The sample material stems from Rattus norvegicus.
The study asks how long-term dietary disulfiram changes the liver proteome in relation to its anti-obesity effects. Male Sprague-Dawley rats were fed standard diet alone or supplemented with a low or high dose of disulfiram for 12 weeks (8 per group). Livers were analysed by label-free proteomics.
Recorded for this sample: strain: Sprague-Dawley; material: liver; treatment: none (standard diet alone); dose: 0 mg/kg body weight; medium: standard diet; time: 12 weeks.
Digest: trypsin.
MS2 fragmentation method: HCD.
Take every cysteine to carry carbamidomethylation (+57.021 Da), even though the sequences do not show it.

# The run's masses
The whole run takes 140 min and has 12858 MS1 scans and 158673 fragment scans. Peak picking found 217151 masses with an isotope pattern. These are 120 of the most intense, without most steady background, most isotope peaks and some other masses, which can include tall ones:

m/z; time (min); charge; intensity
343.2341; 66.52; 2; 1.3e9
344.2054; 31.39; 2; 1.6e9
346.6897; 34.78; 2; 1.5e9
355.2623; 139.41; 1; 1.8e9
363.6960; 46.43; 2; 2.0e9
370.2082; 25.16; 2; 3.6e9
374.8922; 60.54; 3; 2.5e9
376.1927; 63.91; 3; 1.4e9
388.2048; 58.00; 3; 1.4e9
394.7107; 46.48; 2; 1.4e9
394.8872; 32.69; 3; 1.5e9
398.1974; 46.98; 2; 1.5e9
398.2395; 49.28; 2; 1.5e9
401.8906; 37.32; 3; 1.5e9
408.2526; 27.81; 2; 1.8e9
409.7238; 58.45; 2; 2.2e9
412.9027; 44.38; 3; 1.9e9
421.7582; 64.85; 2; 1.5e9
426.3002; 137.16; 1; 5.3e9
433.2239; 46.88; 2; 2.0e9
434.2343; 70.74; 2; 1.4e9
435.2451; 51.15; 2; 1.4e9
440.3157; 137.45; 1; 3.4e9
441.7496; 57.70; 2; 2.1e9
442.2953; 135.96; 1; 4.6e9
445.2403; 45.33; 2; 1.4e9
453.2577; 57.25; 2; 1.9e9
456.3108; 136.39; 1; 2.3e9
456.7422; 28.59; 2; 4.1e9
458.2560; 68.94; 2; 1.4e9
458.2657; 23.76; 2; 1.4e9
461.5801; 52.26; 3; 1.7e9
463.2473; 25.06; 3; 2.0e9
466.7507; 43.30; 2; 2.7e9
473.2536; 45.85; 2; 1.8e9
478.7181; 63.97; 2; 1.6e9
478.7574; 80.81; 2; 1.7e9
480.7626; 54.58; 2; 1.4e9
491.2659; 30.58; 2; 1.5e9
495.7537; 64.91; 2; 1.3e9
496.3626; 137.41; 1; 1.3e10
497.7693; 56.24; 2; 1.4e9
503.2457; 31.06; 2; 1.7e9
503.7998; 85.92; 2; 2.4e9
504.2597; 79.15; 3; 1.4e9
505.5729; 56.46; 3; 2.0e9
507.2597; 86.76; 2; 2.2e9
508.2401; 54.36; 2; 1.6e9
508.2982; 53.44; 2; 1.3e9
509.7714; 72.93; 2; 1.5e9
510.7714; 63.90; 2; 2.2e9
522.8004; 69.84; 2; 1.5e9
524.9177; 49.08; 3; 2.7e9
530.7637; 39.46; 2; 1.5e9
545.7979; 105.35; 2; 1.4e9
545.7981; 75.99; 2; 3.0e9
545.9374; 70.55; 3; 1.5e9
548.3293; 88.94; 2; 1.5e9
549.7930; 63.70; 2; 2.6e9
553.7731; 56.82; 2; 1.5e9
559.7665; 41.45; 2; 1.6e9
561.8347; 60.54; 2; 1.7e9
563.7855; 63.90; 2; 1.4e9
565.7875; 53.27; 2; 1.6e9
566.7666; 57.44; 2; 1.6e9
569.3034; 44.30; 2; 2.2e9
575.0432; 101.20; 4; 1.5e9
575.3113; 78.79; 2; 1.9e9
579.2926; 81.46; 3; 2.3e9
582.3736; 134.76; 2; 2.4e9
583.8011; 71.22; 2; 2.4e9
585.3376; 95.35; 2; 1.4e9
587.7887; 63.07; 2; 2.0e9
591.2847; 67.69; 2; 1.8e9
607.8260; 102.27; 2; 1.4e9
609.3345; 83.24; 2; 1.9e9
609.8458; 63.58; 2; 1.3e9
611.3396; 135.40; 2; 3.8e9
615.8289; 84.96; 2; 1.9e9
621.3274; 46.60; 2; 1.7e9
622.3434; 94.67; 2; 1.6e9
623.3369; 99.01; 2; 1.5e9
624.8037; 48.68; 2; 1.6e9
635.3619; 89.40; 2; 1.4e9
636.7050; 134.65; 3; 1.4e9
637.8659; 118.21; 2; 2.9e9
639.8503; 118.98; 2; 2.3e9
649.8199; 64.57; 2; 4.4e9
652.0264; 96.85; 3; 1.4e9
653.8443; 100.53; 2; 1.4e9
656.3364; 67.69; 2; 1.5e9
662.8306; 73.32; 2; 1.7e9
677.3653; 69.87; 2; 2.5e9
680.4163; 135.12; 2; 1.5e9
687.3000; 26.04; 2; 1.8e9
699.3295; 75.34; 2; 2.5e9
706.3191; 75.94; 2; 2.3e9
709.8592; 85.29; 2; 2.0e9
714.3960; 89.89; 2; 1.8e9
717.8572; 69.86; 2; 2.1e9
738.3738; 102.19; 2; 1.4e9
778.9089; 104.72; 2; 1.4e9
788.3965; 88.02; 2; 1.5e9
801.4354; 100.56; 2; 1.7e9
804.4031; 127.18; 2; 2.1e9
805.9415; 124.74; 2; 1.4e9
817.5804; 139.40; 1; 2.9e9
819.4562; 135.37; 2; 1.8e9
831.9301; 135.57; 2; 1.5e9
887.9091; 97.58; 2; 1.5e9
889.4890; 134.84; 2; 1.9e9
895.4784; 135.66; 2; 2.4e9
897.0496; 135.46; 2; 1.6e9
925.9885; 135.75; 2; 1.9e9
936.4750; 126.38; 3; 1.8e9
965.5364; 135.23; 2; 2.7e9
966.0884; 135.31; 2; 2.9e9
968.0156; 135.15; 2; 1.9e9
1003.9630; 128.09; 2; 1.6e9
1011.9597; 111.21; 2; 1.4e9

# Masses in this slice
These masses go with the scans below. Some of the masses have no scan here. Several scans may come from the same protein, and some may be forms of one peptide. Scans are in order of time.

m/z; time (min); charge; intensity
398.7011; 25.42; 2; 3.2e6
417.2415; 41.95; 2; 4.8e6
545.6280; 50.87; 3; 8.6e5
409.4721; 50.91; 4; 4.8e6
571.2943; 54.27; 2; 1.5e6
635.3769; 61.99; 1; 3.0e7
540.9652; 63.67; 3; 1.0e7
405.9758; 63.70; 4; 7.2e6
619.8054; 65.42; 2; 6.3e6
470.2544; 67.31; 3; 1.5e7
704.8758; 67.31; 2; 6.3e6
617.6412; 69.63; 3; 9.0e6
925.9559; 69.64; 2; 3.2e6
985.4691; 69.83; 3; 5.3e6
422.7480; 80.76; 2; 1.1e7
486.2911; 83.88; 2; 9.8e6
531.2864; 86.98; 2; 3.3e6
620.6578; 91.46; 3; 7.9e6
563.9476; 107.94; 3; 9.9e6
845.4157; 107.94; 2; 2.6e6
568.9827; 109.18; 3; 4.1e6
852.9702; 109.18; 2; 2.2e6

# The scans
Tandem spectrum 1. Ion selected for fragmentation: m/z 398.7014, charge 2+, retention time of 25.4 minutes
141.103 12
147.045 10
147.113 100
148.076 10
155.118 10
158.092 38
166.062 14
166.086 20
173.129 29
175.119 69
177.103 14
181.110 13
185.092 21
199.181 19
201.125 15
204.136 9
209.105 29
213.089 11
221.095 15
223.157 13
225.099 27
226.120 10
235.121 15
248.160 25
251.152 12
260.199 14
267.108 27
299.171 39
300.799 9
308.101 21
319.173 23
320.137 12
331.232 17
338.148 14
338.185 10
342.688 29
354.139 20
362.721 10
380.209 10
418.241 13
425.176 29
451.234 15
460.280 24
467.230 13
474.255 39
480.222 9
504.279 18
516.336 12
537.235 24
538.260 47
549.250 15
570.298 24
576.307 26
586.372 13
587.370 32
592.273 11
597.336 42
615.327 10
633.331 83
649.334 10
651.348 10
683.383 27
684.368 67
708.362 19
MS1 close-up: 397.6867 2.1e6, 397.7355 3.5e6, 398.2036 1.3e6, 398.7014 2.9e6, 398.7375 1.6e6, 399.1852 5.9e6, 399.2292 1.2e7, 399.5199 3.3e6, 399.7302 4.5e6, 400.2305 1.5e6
Suggested sequence: YGGTVGSR (0.99)
From: UBX domain-containing protein 1 (Ubxn1, Q499N6)
Assignments: 158.092 is y1-NH3 | 175.119 is y1 | 221.095 is b2 | 319.173 is y3 | 418.241 is y4 | 576.307 is y6 | 615.327 is y7-H2O | 633.331 is y7
Probably mixed in: LSHEALK (2+), giving 147.113 is y1 | 201.125 is b2 | 260.199 is y2 | 331.232 is y3 | 338.185 is b3 | 538.260 is b5 | 597.336 is y5 | 651.348 is b6 | 684.368 is y6

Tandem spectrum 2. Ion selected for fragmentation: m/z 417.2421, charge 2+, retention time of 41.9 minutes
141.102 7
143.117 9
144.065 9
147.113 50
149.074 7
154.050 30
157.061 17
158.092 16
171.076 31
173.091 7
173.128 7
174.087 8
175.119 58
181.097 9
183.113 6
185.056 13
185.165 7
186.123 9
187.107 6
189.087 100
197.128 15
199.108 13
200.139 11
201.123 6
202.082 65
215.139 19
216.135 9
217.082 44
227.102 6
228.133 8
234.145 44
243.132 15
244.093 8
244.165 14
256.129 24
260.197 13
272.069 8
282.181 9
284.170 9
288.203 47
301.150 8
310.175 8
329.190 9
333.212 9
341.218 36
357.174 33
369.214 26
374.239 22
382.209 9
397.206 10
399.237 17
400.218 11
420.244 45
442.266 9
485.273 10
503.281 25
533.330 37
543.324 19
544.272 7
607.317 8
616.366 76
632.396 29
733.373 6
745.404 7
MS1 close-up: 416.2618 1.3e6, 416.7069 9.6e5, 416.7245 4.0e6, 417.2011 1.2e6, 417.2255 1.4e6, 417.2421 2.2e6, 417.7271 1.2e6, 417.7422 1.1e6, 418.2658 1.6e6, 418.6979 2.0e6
Suggested sequence: SNVISVSK (0.99)
From: NXPE family member 4 (Nxpe4, Q5XI89)
Assignments: 147.113 is y1 | 174.087 is a2 | 185.056 is b2-NH3 | 202.082 is b2 | 216.135 is y2-H2O | 234.145 is y2 | 301.150 is b3 | 333.212 is y3 | 397.206 is b4-NH3 | 420.244 is y4 | 533.330 is y5 | 632.396 is y6

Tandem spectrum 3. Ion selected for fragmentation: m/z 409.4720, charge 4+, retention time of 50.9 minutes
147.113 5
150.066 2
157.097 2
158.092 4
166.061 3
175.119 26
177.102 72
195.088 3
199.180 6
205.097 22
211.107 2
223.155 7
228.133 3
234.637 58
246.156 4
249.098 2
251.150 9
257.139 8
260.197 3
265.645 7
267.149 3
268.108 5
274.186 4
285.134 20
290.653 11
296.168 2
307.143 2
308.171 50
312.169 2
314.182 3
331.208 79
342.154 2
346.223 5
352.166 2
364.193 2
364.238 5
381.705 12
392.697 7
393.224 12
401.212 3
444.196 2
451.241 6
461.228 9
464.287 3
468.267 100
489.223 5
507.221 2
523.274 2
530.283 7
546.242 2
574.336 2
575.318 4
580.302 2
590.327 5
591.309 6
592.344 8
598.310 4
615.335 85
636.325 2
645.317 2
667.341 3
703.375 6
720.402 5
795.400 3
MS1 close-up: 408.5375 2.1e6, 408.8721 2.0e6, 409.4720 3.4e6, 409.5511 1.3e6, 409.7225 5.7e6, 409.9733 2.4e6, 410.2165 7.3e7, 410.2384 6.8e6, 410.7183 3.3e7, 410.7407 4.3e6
Suggested sequence: HLLPEHIQHHFAR (0.90)
From: Mitochondrial intermediate peptidase (Mipep, Q01992)
Assignments: 158.092 is y1-NH3 | 175.119 is y1 | 223.155 is a2 | 246.156 is y2 | 251.150 is b2 | 265.645 is y4^2 | 346.223 is b3-H2O | 364.193 is b6^2 | 364.238 is b3 | 393.224 is y3 | 523.274 is y8^2 | 530.283 is y4 | 590.327 is b5 | 636.325 is y10^2 | 667.341 is y5 | 795.400 is y6
Probably mixed in: GFFHGVR (2+), giving 205.097 is b2 | 274.186 is y2 | 331.208 is y3 | 352.166 is b3 | 468.267 is y4 | 489.223 is b4 | 546.242 is b5 | 615.335 is y5 | 645.317 is b6

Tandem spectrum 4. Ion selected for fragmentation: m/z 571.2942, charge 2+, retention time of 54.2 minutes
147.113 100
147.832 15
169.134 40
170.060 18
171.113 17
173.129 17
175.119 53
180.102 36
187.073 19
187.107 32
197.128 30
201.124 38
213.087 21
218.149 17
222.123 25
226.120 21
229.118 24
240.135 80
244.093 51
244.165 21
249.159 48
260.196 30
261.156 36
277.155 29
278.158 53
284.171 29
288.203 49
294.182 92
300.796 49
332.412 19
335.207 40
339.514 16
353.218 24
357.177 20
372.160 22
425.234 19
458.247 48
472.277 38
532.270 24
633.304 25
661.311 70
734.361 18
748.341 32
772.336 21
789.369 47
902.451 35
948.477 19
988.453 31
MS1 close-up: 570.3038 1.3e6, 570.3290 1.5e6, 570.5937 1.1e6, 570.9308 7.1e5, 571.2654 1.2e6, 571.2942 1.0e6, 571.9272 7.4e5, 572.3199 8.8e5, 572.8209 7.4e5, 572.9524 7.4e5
Suggested sequence: [-17.0265]-QKLQEDEIR (0.99)
From: UBX domain-containing protein 1 (Ubxn1, Q499N6)
Assignments: 175.119 is y1 | 222.123 is b2-H2O | 240.135 is b2 | 288.203 is y2 | 335.207 is b3-H2O | 353.218 is b3 | 532.270 is y4 | 661.311 is y5 | 772.336 is y6-NH3 | 789.369 is y6 | 902.451 is y7

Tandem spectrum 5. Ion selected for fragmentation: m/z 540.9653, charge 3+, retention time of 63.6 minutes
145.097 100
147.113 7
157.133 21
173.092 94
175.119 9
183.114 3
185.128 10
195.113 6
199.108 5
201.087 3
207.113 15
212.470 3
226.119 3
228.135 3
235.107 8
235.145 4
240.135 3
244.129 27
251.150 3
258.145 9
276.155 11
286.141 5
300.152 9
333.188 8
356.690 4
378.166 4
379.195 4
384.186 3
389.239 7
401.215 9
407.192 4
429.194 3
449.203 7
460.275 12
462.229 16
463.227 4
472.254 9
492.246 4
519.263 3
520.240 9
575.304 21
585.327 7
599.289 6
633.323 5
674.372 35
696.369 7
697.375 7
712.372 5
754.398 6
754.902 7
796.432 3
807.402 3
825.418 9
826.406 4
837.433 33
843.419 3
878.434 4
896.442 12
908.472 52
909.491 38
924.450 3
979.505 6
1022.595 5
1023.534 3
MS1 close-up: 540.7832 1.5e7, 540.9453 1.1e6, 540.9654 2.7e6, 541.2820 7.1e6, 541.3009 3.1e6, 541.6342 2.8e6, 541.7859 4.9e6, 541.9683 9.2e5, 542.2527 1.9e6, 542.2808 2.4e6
Suggested sequence: INTLRPVDLHETGR (0.99)
From: NXPE family member 4 (Nxpe4, Q5XI89)
Assignments: 175.119 is y1 | 228.135 is b2 | 300.152 is y5^2 | 333.188 is y3 | 356.690 is y6^2 | 389.239 is b7-NH3^2 | 462.229 is y4 | 599.289 is y5 | 697.375 is y12^2 | 712.372 is y6 | 754.398 is y13^2 | 754.902 is y13^2+i | 908.472 is y8-H2O | 1022.595 is b9 | 1023.534 is y9

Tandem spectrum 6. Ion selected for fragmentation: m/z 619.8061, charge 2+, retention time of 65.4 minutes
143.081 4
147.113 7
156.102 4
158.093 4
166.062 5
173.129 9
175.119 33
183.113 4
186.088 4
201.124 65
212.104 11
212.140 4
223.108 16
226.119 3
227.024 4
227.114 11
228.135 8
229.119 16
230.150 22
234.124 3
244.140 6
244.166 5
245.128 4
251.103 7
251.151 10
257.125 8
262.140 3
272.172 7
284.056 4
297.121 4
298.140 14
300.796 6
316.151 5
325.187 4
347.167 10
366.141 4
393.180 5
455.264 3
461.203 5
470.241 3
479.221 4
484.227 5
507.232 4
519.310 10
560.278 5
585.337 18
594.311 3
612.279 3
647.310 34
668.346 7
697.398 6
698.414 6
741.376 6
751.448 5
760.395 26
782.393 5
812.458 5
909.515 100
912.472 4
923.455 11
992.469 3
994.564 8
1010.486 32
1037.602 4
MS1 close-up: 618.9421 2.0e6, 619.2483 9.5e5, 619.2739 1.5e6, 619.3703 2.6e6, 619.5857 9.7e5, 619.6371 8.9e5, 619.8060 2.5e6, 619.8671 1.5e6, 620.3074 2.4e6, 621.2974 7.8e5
Suggested sequence: DISYLSQQER (0.99)
From: NXPE family member 4 (Nxpe4, Q5XI89)
Assignments: 158.093 is y1-NH3 | 175.119 is y1 | 201.124 is a2 | 229.119 is b2 | 298.140 is b3-H2O | 316.151 is b3 | 461.203 is b4-H2O | 479.221 is b4 | 560.278 is y4 | 647.310 is y5 | 760.395 is y6 | 923.455 is y7 | 992.469 is y8-H2O | 1010.486 is y8

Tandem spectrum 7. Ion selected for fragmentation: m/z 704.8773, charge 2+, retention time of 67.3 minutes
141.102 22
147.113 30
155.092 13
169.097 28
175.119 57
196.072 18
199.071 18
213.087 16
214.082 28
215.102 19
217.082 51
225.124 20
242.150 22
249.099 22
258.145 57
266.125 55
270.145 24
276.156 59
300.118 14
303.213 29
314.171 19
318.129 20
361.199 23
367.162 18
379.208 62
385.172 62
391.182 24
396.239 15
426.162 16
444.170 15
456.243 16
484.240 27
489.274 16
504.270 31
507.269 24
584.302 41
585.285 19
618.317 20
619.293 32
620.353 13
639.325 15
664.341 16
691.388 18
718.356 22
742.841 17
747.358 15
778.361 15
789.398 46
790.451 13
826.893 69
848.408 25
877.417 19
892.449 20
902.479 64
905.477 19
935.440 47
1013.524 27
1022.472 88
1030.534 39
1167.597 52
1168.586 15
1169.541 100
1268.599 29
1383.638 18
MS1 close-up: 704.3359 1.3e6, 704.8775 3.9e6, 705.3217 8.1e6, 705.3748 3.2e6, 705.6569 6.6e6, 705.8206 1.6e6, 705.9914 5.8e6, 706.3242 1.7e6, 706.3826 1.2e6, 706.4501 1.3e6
Suggested sequence: LQHQLAVDLDEK (0.99)
From: NXPE family member 4 (Nxpe4, Q5XI89)
Assignments: 147.113 is y1 | 225.124 is b2-NH3 | 242.150 is b2 | 258.145 is y2-H2O | 276.156 is y2 | 361.199 is b3-H2O | 379.208 is b3 | 391.182 is y3 | 504.270 is y4 | 507.269 is b4 | 584.302 is y10^2 | 619.293 is y5 | 620.353 is b5 | 639.325 is y11-H2O^2 | 691.388 is b6 | 718.356 is y6 | 789.398 is y7 | 790.451 is b7 | 902.479 is y8 | 905.477 is b8 | 1013.524 is y9-NH3 | 1030.534 is y9 | 1167.597 is y10
Probably mixed in: GSSETPATDVFSSTEEGEKR (3+), giving 175.119 is y1 | 303.213 is y2 | 489.274 is y4 | 618.317 is y5 | 747.358 is y6 | 848.408 is y7 | 935.440 is y8 | 1022.472 is y9 | 1169.541 is y10 | 1383.638 is y12

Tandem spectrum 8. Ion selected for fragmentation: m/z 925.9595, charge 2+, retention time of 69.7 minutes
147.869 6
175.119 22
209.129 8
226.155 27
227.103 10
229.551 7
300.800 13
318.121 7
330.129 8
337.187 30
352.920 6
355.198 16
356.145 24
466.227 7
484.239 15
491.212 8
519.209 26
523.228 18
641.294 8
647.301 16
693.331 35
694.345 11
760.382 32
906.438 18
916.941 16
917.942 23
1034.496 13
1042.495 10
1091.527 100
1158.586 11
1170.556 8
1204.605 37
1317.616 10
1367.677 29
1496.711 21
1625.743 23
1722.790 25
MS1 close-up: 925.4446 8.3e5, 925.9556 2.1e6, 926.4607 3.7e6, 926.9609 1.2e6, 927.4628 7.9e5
Suggested sequence: KPEEYIGQNVGLSTCR (0.99)
From: NmrA-like family domain-containing protein 1 (Fragments) (Nmral1, P86172)
Assignments: 175.119 is y1 | 209.129 is b2-NH3 | 226.155 is b2 | 227.103 is internal-PE | 318.121 is y2-NH3 | 337.187 is b3-H2O | 355.198 is b3 | 356.145 is internal-PEE | 466.227 is b4-H2O | 484.239 is b4 | 519.209 is internal-PEEY | 523.228 is y4 | 647.301 is b5 | 693.331 is y6 | 760.382 is b6 | 906.438 is y8 | 916.941 is precursor-H2O^2 | 1034.496 is y9 | 1042.495 is b9-NH3 | 1091.527 is y10 | 1158.586 is b10 | 1204.605 is y11 | 1367.677 is y12 | 1496.711 is y13 | 1625.743 is y14 | 1722.790 is y15

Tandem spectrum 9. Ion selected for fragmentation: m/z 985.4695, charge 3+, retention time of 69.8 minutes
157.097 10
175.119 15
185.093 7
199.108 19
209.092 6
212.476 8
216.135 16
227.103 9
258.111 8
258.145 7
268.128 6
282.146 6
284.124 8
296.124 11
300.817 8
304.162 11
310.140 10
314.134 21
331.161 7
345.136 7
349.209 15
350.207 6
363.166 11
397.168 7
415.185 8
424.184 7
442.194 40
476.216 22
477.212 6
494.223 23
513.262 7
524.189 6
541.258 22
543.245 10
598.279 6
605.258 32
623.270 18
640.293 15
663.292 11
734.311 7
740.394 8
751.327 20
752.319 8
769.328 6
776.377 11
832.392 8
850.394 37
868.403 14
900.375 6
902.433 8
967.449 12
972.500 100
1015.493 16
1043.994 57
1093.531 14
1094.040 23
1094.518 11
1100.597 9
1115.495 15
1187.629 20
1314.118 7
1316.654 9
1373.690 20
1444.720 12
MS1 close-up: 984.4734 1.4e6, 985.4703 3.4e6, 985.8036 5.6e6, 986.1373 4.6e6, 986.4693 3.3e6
Suggested sequence: EPTPSEQVGPEGSGSAAGESKPVLTEEER (0.99)
From: UBX domain-containing protein 1 (Ubxn1, Q499N6)
Assignments: 157.097 is internal-VG | 175.119 is y1 | 185.093 is internal-PS | 199.108 is a2 | 209.092 is b2-H2O | 216.135 is internal-SK | 227.103 is b2 | 258.111 is internal-EQ | 284.124 is internal-GPE | 296.124 is internal-PSE-H2O | 304.162 is y2 | 310.140 is b3-H2O | 314.134 is internal-PSE | 415.185 is internal-TPSE | 442.194 is internal-PSEQ | 494.223 is b5-H2O | 541.258 is internal-PSEQV | 598.279 is internal-PSEQVG | 623.270 is b6-H2O | 640.293 is internal-PTPSEQ | 663.292 is y5 | 751.327 is b7-H2O | 752.319 is b7-NH3 | 769.328 is b7 | 776.377 is y6 | 850.394 is b8-H2O | 868.403 is b8 | 902.433 is y18^2 | 972.500 is y8 | 1015.493 is y20^2 | 1043.994 is y21^2 | 1093.531 is y22^2 | 1094.040 is y22^2+i | 1100.597 is y9 | 1187.629 is y10 | 1314.118 is y26^2 | 1316.654 is y11 | 1373.690 is y12 | 1444.720 is y13

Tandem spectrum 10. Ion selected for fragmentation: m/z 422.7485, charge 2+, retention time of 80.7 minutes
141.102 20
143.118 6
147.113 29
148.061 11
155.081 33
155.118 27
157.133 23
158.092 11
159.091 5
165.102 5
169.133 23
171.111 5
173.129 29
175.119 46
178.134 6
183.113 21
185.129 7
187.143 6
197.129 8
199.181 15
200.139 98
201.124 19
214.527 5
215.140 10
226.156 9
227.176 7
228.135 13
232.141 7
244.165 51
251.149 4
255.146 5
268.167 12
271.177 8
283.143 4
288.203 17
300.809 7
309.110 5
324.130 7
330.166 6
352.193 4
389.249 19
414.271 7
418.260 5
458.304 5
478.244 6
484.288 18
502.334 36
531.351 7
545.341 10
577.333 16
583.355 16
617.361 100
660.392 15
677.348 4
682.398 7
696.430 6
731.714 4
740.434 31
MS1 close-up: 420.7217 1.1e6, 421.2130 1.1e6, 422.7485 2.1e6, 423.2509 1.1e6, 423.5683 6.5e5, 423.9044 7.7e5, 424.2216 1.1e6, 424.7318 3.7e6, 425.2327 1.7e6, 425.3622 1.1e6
Suggested sequence: NIDLTLR (0.98)
From: NmrA-like family domain-containing protein 1 (Fragments) (Nmral1, P86172)
Assignments: 158.092 is y1-NH3 | 175.119 is y1 | 200.139 is a2 | 228.135 is b2 | 271.177 is y2-NH3 | 288.203 is y2 | 330.166 is internal-DLT | 389.249 is y3 | 502.334 is y4 | 617.361 is y5

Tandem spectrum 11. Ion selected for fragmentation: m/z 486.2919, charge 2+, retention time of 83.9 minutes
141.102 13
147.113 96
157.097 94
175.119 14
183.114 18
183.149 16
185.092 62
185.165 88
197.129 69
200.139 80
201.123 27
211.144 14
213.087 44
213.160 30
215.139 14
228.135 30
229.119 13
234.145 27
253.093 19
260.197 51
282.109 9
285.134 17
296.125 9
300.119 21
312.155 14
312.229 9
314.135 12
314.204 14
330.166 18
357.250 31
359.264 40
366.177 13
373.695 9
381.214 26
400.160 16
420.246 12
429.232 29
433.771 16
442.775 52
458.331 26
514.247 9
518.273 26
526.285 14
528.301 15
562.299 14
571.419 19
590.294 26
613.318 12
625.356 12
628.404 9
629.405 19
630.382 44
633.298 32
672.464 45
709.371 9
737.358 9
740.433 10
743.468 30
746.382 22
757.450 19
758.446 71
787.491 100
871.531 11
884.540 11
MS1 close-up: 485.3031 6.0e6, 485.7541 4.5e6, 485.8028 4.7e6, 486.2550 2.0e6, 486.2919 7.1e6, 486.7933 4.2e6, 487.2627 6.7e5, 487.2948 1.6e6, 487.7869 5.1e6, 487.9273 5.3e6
Suggested sequence: SPDTLVVLK (0.99)
From: NXPE family member 4 (Nxpe4, Q5XI89)
Assignments: 147.113 is y1 | 157.097 is a2 | 185.092 is b2 | 260.197 is y2 | 282.109 is b3-H2O | 296.125 is internal-PDT-H2O | 300.119 is b3 | 312.155 is internal-DTL-H2O | 312.229 is internal-LVV | 314.135 is internal-PDT | 330.166 is internal-DTL | 359.264 is y3 | 429.232 is internal-DTLV | 433.771 is y8-H2O^2 | 442.775 is y8^2 | 458.331 is y4 | 514.247 is b5 | 526.285 is internal-PDTLV | 571.419 is y5 | 613.318 is b6 | 625.356 is internal-PDTLVV | 672.464 is y6 | 787.491 is y7 | 884.540 is y8

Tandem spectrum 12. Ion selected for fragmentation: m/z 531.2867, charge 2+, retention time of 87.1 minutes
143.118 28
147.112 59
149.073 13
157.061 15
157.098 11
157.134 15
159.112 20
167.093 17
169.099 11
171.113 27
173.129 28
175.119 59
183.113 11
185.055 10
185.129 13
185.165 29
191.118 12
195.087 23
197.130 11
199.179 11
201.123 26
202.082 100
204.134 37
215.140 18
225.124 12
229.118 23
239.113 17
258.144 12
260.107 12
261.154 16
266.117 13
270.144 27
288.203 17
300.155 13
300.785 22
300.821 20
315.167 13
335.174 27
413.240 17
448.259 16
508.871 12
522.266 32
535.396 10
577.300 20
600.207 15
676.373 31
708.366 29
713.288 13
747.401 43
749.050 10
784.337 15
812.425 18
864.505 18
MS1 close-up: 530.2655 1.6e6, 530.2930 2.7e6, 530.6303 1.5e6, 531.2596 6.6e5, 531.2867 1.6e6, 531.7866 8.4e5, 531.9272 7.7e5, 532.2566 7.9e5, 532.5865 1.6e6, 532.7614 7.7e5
Suggested sequence: SNIAVEIMGK (0.99)
From: NXPE family member 4 (Nxpe4, Q5XI89)
Assignments: 147.112 is y1 | 185.055 is b2-NH3 | 202.082 is b2 | 204.134 is y2 | 300.155 is internal-AVE | 315.167 is b3 | 335.174 is y3 | 413.240 is internal-IAVE | 448.259 is y4 | 577.300 is y5 | 676.373 is y6 | 747.401 is y7

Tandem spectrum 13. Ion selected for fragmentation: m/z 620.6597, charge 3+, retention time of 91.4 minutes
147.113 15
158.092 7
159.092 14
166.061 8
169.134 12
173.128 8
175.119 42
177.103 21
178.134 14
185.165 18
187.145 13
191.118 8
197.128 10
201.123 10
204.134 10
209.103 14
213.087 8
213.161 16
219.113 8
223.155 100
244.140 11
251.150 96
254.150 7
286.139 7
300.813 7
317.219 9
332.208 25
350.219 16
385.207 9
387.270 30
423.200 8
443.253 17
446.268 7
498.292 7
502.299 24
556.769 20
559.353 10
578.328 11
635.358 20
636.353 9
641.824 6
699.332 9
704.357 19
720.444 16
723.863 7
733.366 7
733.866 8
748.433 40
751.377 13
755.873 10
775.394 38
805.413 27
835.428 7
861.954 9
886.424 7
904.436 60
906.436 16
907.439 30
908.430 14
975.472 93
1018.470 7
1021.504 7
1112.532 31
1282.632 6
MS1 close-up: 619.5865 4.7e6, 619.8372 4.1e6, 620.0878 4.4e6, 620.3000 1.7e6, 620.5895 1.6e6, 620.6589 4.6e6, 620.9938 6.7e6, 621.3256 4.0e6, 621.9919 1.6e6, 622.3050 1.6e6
Suggested sequence: HLVIDGLHAEASDDLVR (0.99)
From: Mitochondrial intermediate peptidase (Mipep, Q01992)
Assignments: 158.092 is y1-NH3 | 175.119 is y1 | 185.165 is internal-LV-CO | 209.103 is internal-HA | 213.161 is internal-LV | 223.155 is a2 | 251.150 is b2 | 286.139 is internal-IDG | 332.208 is b3-H2O | 350.219 is b3 | 385.207 is internal-VIDG | 387.270 is y3 | 423.200 is internal-DGLH | 443.253 is b8^2 | 502.299 is y4 | 556.769 is y10^2 | 578.328 is b5 | 641.824 is y12^2 | 699.332 is y13^2 | 704.357 is y6 | 720.444 is a7 | 748.433 is b7 | 755.873 is y14^2 | 775.394 is y7 | 805.413 is y15^2 | 861.954 is y16^2 | 886.424 is y8-H2O | 904.436 is y8 | 975.472 is y9 | 1112.532 is y10 | 1282.632 is y12

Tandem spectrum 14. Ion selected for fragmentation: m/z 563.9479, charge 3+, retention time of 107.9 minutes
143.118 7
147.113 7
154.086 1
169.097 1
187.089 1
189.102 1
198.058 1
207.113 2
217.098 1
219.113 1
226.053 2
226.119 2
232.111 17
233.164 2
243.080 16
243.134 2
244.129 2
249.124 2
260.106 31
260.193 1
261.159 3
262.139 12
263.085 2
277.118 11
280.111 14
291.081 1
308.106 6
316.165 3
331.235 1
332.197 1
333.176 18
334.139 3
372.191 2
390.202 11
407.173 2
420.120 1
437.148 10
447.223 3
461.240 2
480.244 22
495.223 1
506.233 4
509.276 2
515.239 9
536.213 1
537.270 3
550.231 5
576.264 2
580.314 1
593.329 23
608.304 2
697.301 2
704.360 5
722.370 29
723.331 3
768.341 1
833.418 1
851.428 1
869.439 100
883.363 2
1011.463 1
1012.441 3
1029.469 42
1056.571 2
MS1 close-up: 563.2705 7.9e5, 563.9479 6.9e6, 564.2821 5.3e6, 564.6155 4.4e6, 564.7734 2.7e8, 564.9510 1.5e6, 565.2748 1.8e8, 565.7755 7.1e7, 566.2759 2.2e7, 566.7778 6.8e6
Suggested sequence: FSDFHGYTQYLALK (0.90)
From: NXPE family member 4 (Nxpe4, Q5XI89)
Assignments: 147.113 is y1 | 207.113 is a2 | 217.098 is b2-H2O | 260.193 is y2 | 331.235 is y3 | 1056.571 is y9
Probably mixed in: VCFELFADK (2+), giving 260.106 is b2 | 262.139 is y2 | 333.176 is y3 | 407.173 is b3 | 480.244 is y4 | 593.329 is y5 | 722.370 is y6 | 869.439 is y7 | 1029.469 is y8

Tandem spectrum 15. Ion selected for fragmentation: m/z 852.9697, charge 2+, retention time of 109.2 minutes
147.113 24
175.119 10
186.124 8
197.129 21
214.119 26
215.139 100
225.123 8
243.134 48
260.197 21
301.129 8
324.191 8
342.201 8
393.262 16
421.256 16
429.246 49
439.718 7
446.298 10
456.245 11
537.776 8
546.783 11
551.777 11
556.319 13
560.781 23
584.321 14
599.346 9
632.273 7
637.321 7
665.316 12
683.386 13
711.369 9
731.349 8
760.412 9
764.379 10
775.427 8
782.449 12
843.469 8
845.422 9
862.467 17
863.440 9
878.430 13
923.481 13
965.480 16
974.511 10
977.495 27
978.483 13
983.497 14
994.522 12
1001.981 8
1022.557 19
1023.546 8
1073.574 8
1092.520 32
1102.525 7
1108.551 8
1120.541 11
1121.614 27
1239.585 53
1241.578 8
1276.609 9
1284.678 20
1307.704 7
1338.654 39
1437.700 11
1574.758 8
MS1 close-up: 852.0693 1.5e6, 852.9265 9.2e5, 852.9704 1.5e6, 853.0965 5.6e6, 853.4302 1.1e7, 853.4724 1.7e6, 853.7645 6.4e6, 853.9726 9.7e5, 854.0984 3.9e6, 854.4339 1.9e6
Suggested sequence: LGLHYVVYSGLENIK (0.99)
From: NmrA-like family domain-containing protein 1 (Fragments) (Nmral1, P86172)
Assignments: 147.113 is y1 | 260.197 is y2 | 393.262 is a4 | 421.256 is b4 | 556.319 is a5 | 584.321 is b5 | 599.346 is y5-NH3 | 683.386 is b6 | 711.369 is y12^2 | 760.412 is y7 | 782.449 is b7 | 923.481 is y8 | 1022.557 is y9 | 1121.614 is y10 | 1284.678 is y11
Probably mixed in: EIVNVGHSFHVVFDDSSNQSVLK (3+), giving 243.134 is b2 | 342.201 is b3 | 446.298 is y4 | 456.245 is b4 | 775.427 is y7 | 983.497 is b9 | 1092.520 is y10 | 1239.585 is y11 | 1338.654 is y12

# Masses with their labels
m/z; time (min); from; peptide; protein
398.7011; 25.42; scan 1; YGGTVGSR; Ubxn1
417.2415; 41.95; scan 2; SNVISVSK; Nxpe4
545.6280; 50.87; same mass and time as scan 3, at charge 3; HLLPEHIQHHFAR; Mipep
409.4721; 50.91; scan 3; HLLPEHIQHHFAR; Mipep
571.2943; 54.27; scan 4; [-17.0265]-QKLQEDEIR; Ubxn1
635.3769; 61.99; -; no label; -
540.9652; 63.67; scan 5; INTLRPVDLHETGR; Nxpe4
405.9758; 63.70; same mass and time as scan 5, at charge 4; INTLRPVDLHETGR; Nxpe4
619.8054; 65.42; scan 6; DISYLSQQER; Nxpe4
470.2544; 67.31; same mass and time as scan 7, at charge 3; LQHQLAVDLDEK; Nxpe4
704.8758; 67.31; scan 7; LQHQLAVDLDEK; Nxpe4
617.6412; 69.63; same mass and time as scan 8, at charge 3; KPEEYIGQNVGLSTCR; Nmral1
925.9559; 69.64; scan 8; KPEEYIGQNVGLSTCR; Nmral1
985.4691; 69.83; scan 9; EPTPSEQVGPEGSGSAAGESKPVLTEEER; Ubxn1
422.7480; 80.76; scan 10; NIDLTLR; Nmral1
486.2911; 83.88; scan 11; SPDTLVVLK; Nxpe4
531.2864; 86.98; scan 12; SNIAVEIMGK; Nxpe4
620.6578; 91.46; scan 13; HLVIDGLHAEASDDLVR; Mipep
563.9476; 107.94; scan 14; FSDFHGYTQYLALK; Nxpe4
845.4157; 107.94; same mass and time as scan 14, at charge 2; FSDFHGYTQYLALK; Nxpe4
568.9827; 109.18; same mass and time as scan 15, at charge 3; LGLHYVVYSGLENIK; Nmral1
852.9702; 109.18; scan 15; LGLHYVVYSGLENIK; Nmral1

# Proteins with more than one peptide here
- Scans 1, 4 and 9: 3 peptides of UBX domain-containing protein 1 (Ubxn1, Q499N6). These scans cover residues 63-91, 136-144 and 179-186 of its 297 residues.
- Scans 2, 5, 6, 7, 11, 12 and 14: 7 peptides of NXPE family member 4 (Nxpe4, Q5XI89). These scans cover residues 262-271, 277-294, 363-388, 463-471 and 485-498 of its 542 residues.
- Scans 3 and 13: 2 peptides of Mitochondrial intermediate peptidase (Mipep, Q01992). These scans cover residues 230-242 and 246-262 of its 710 residues.
- Scans 8, 10 and 15: 3 peptides of NmrA-like family domain-containing protein 1 (Fragments) (Nmral1, P86172). These scans cover residues 47-61, 80-95 and 126-132 of its 150 residues.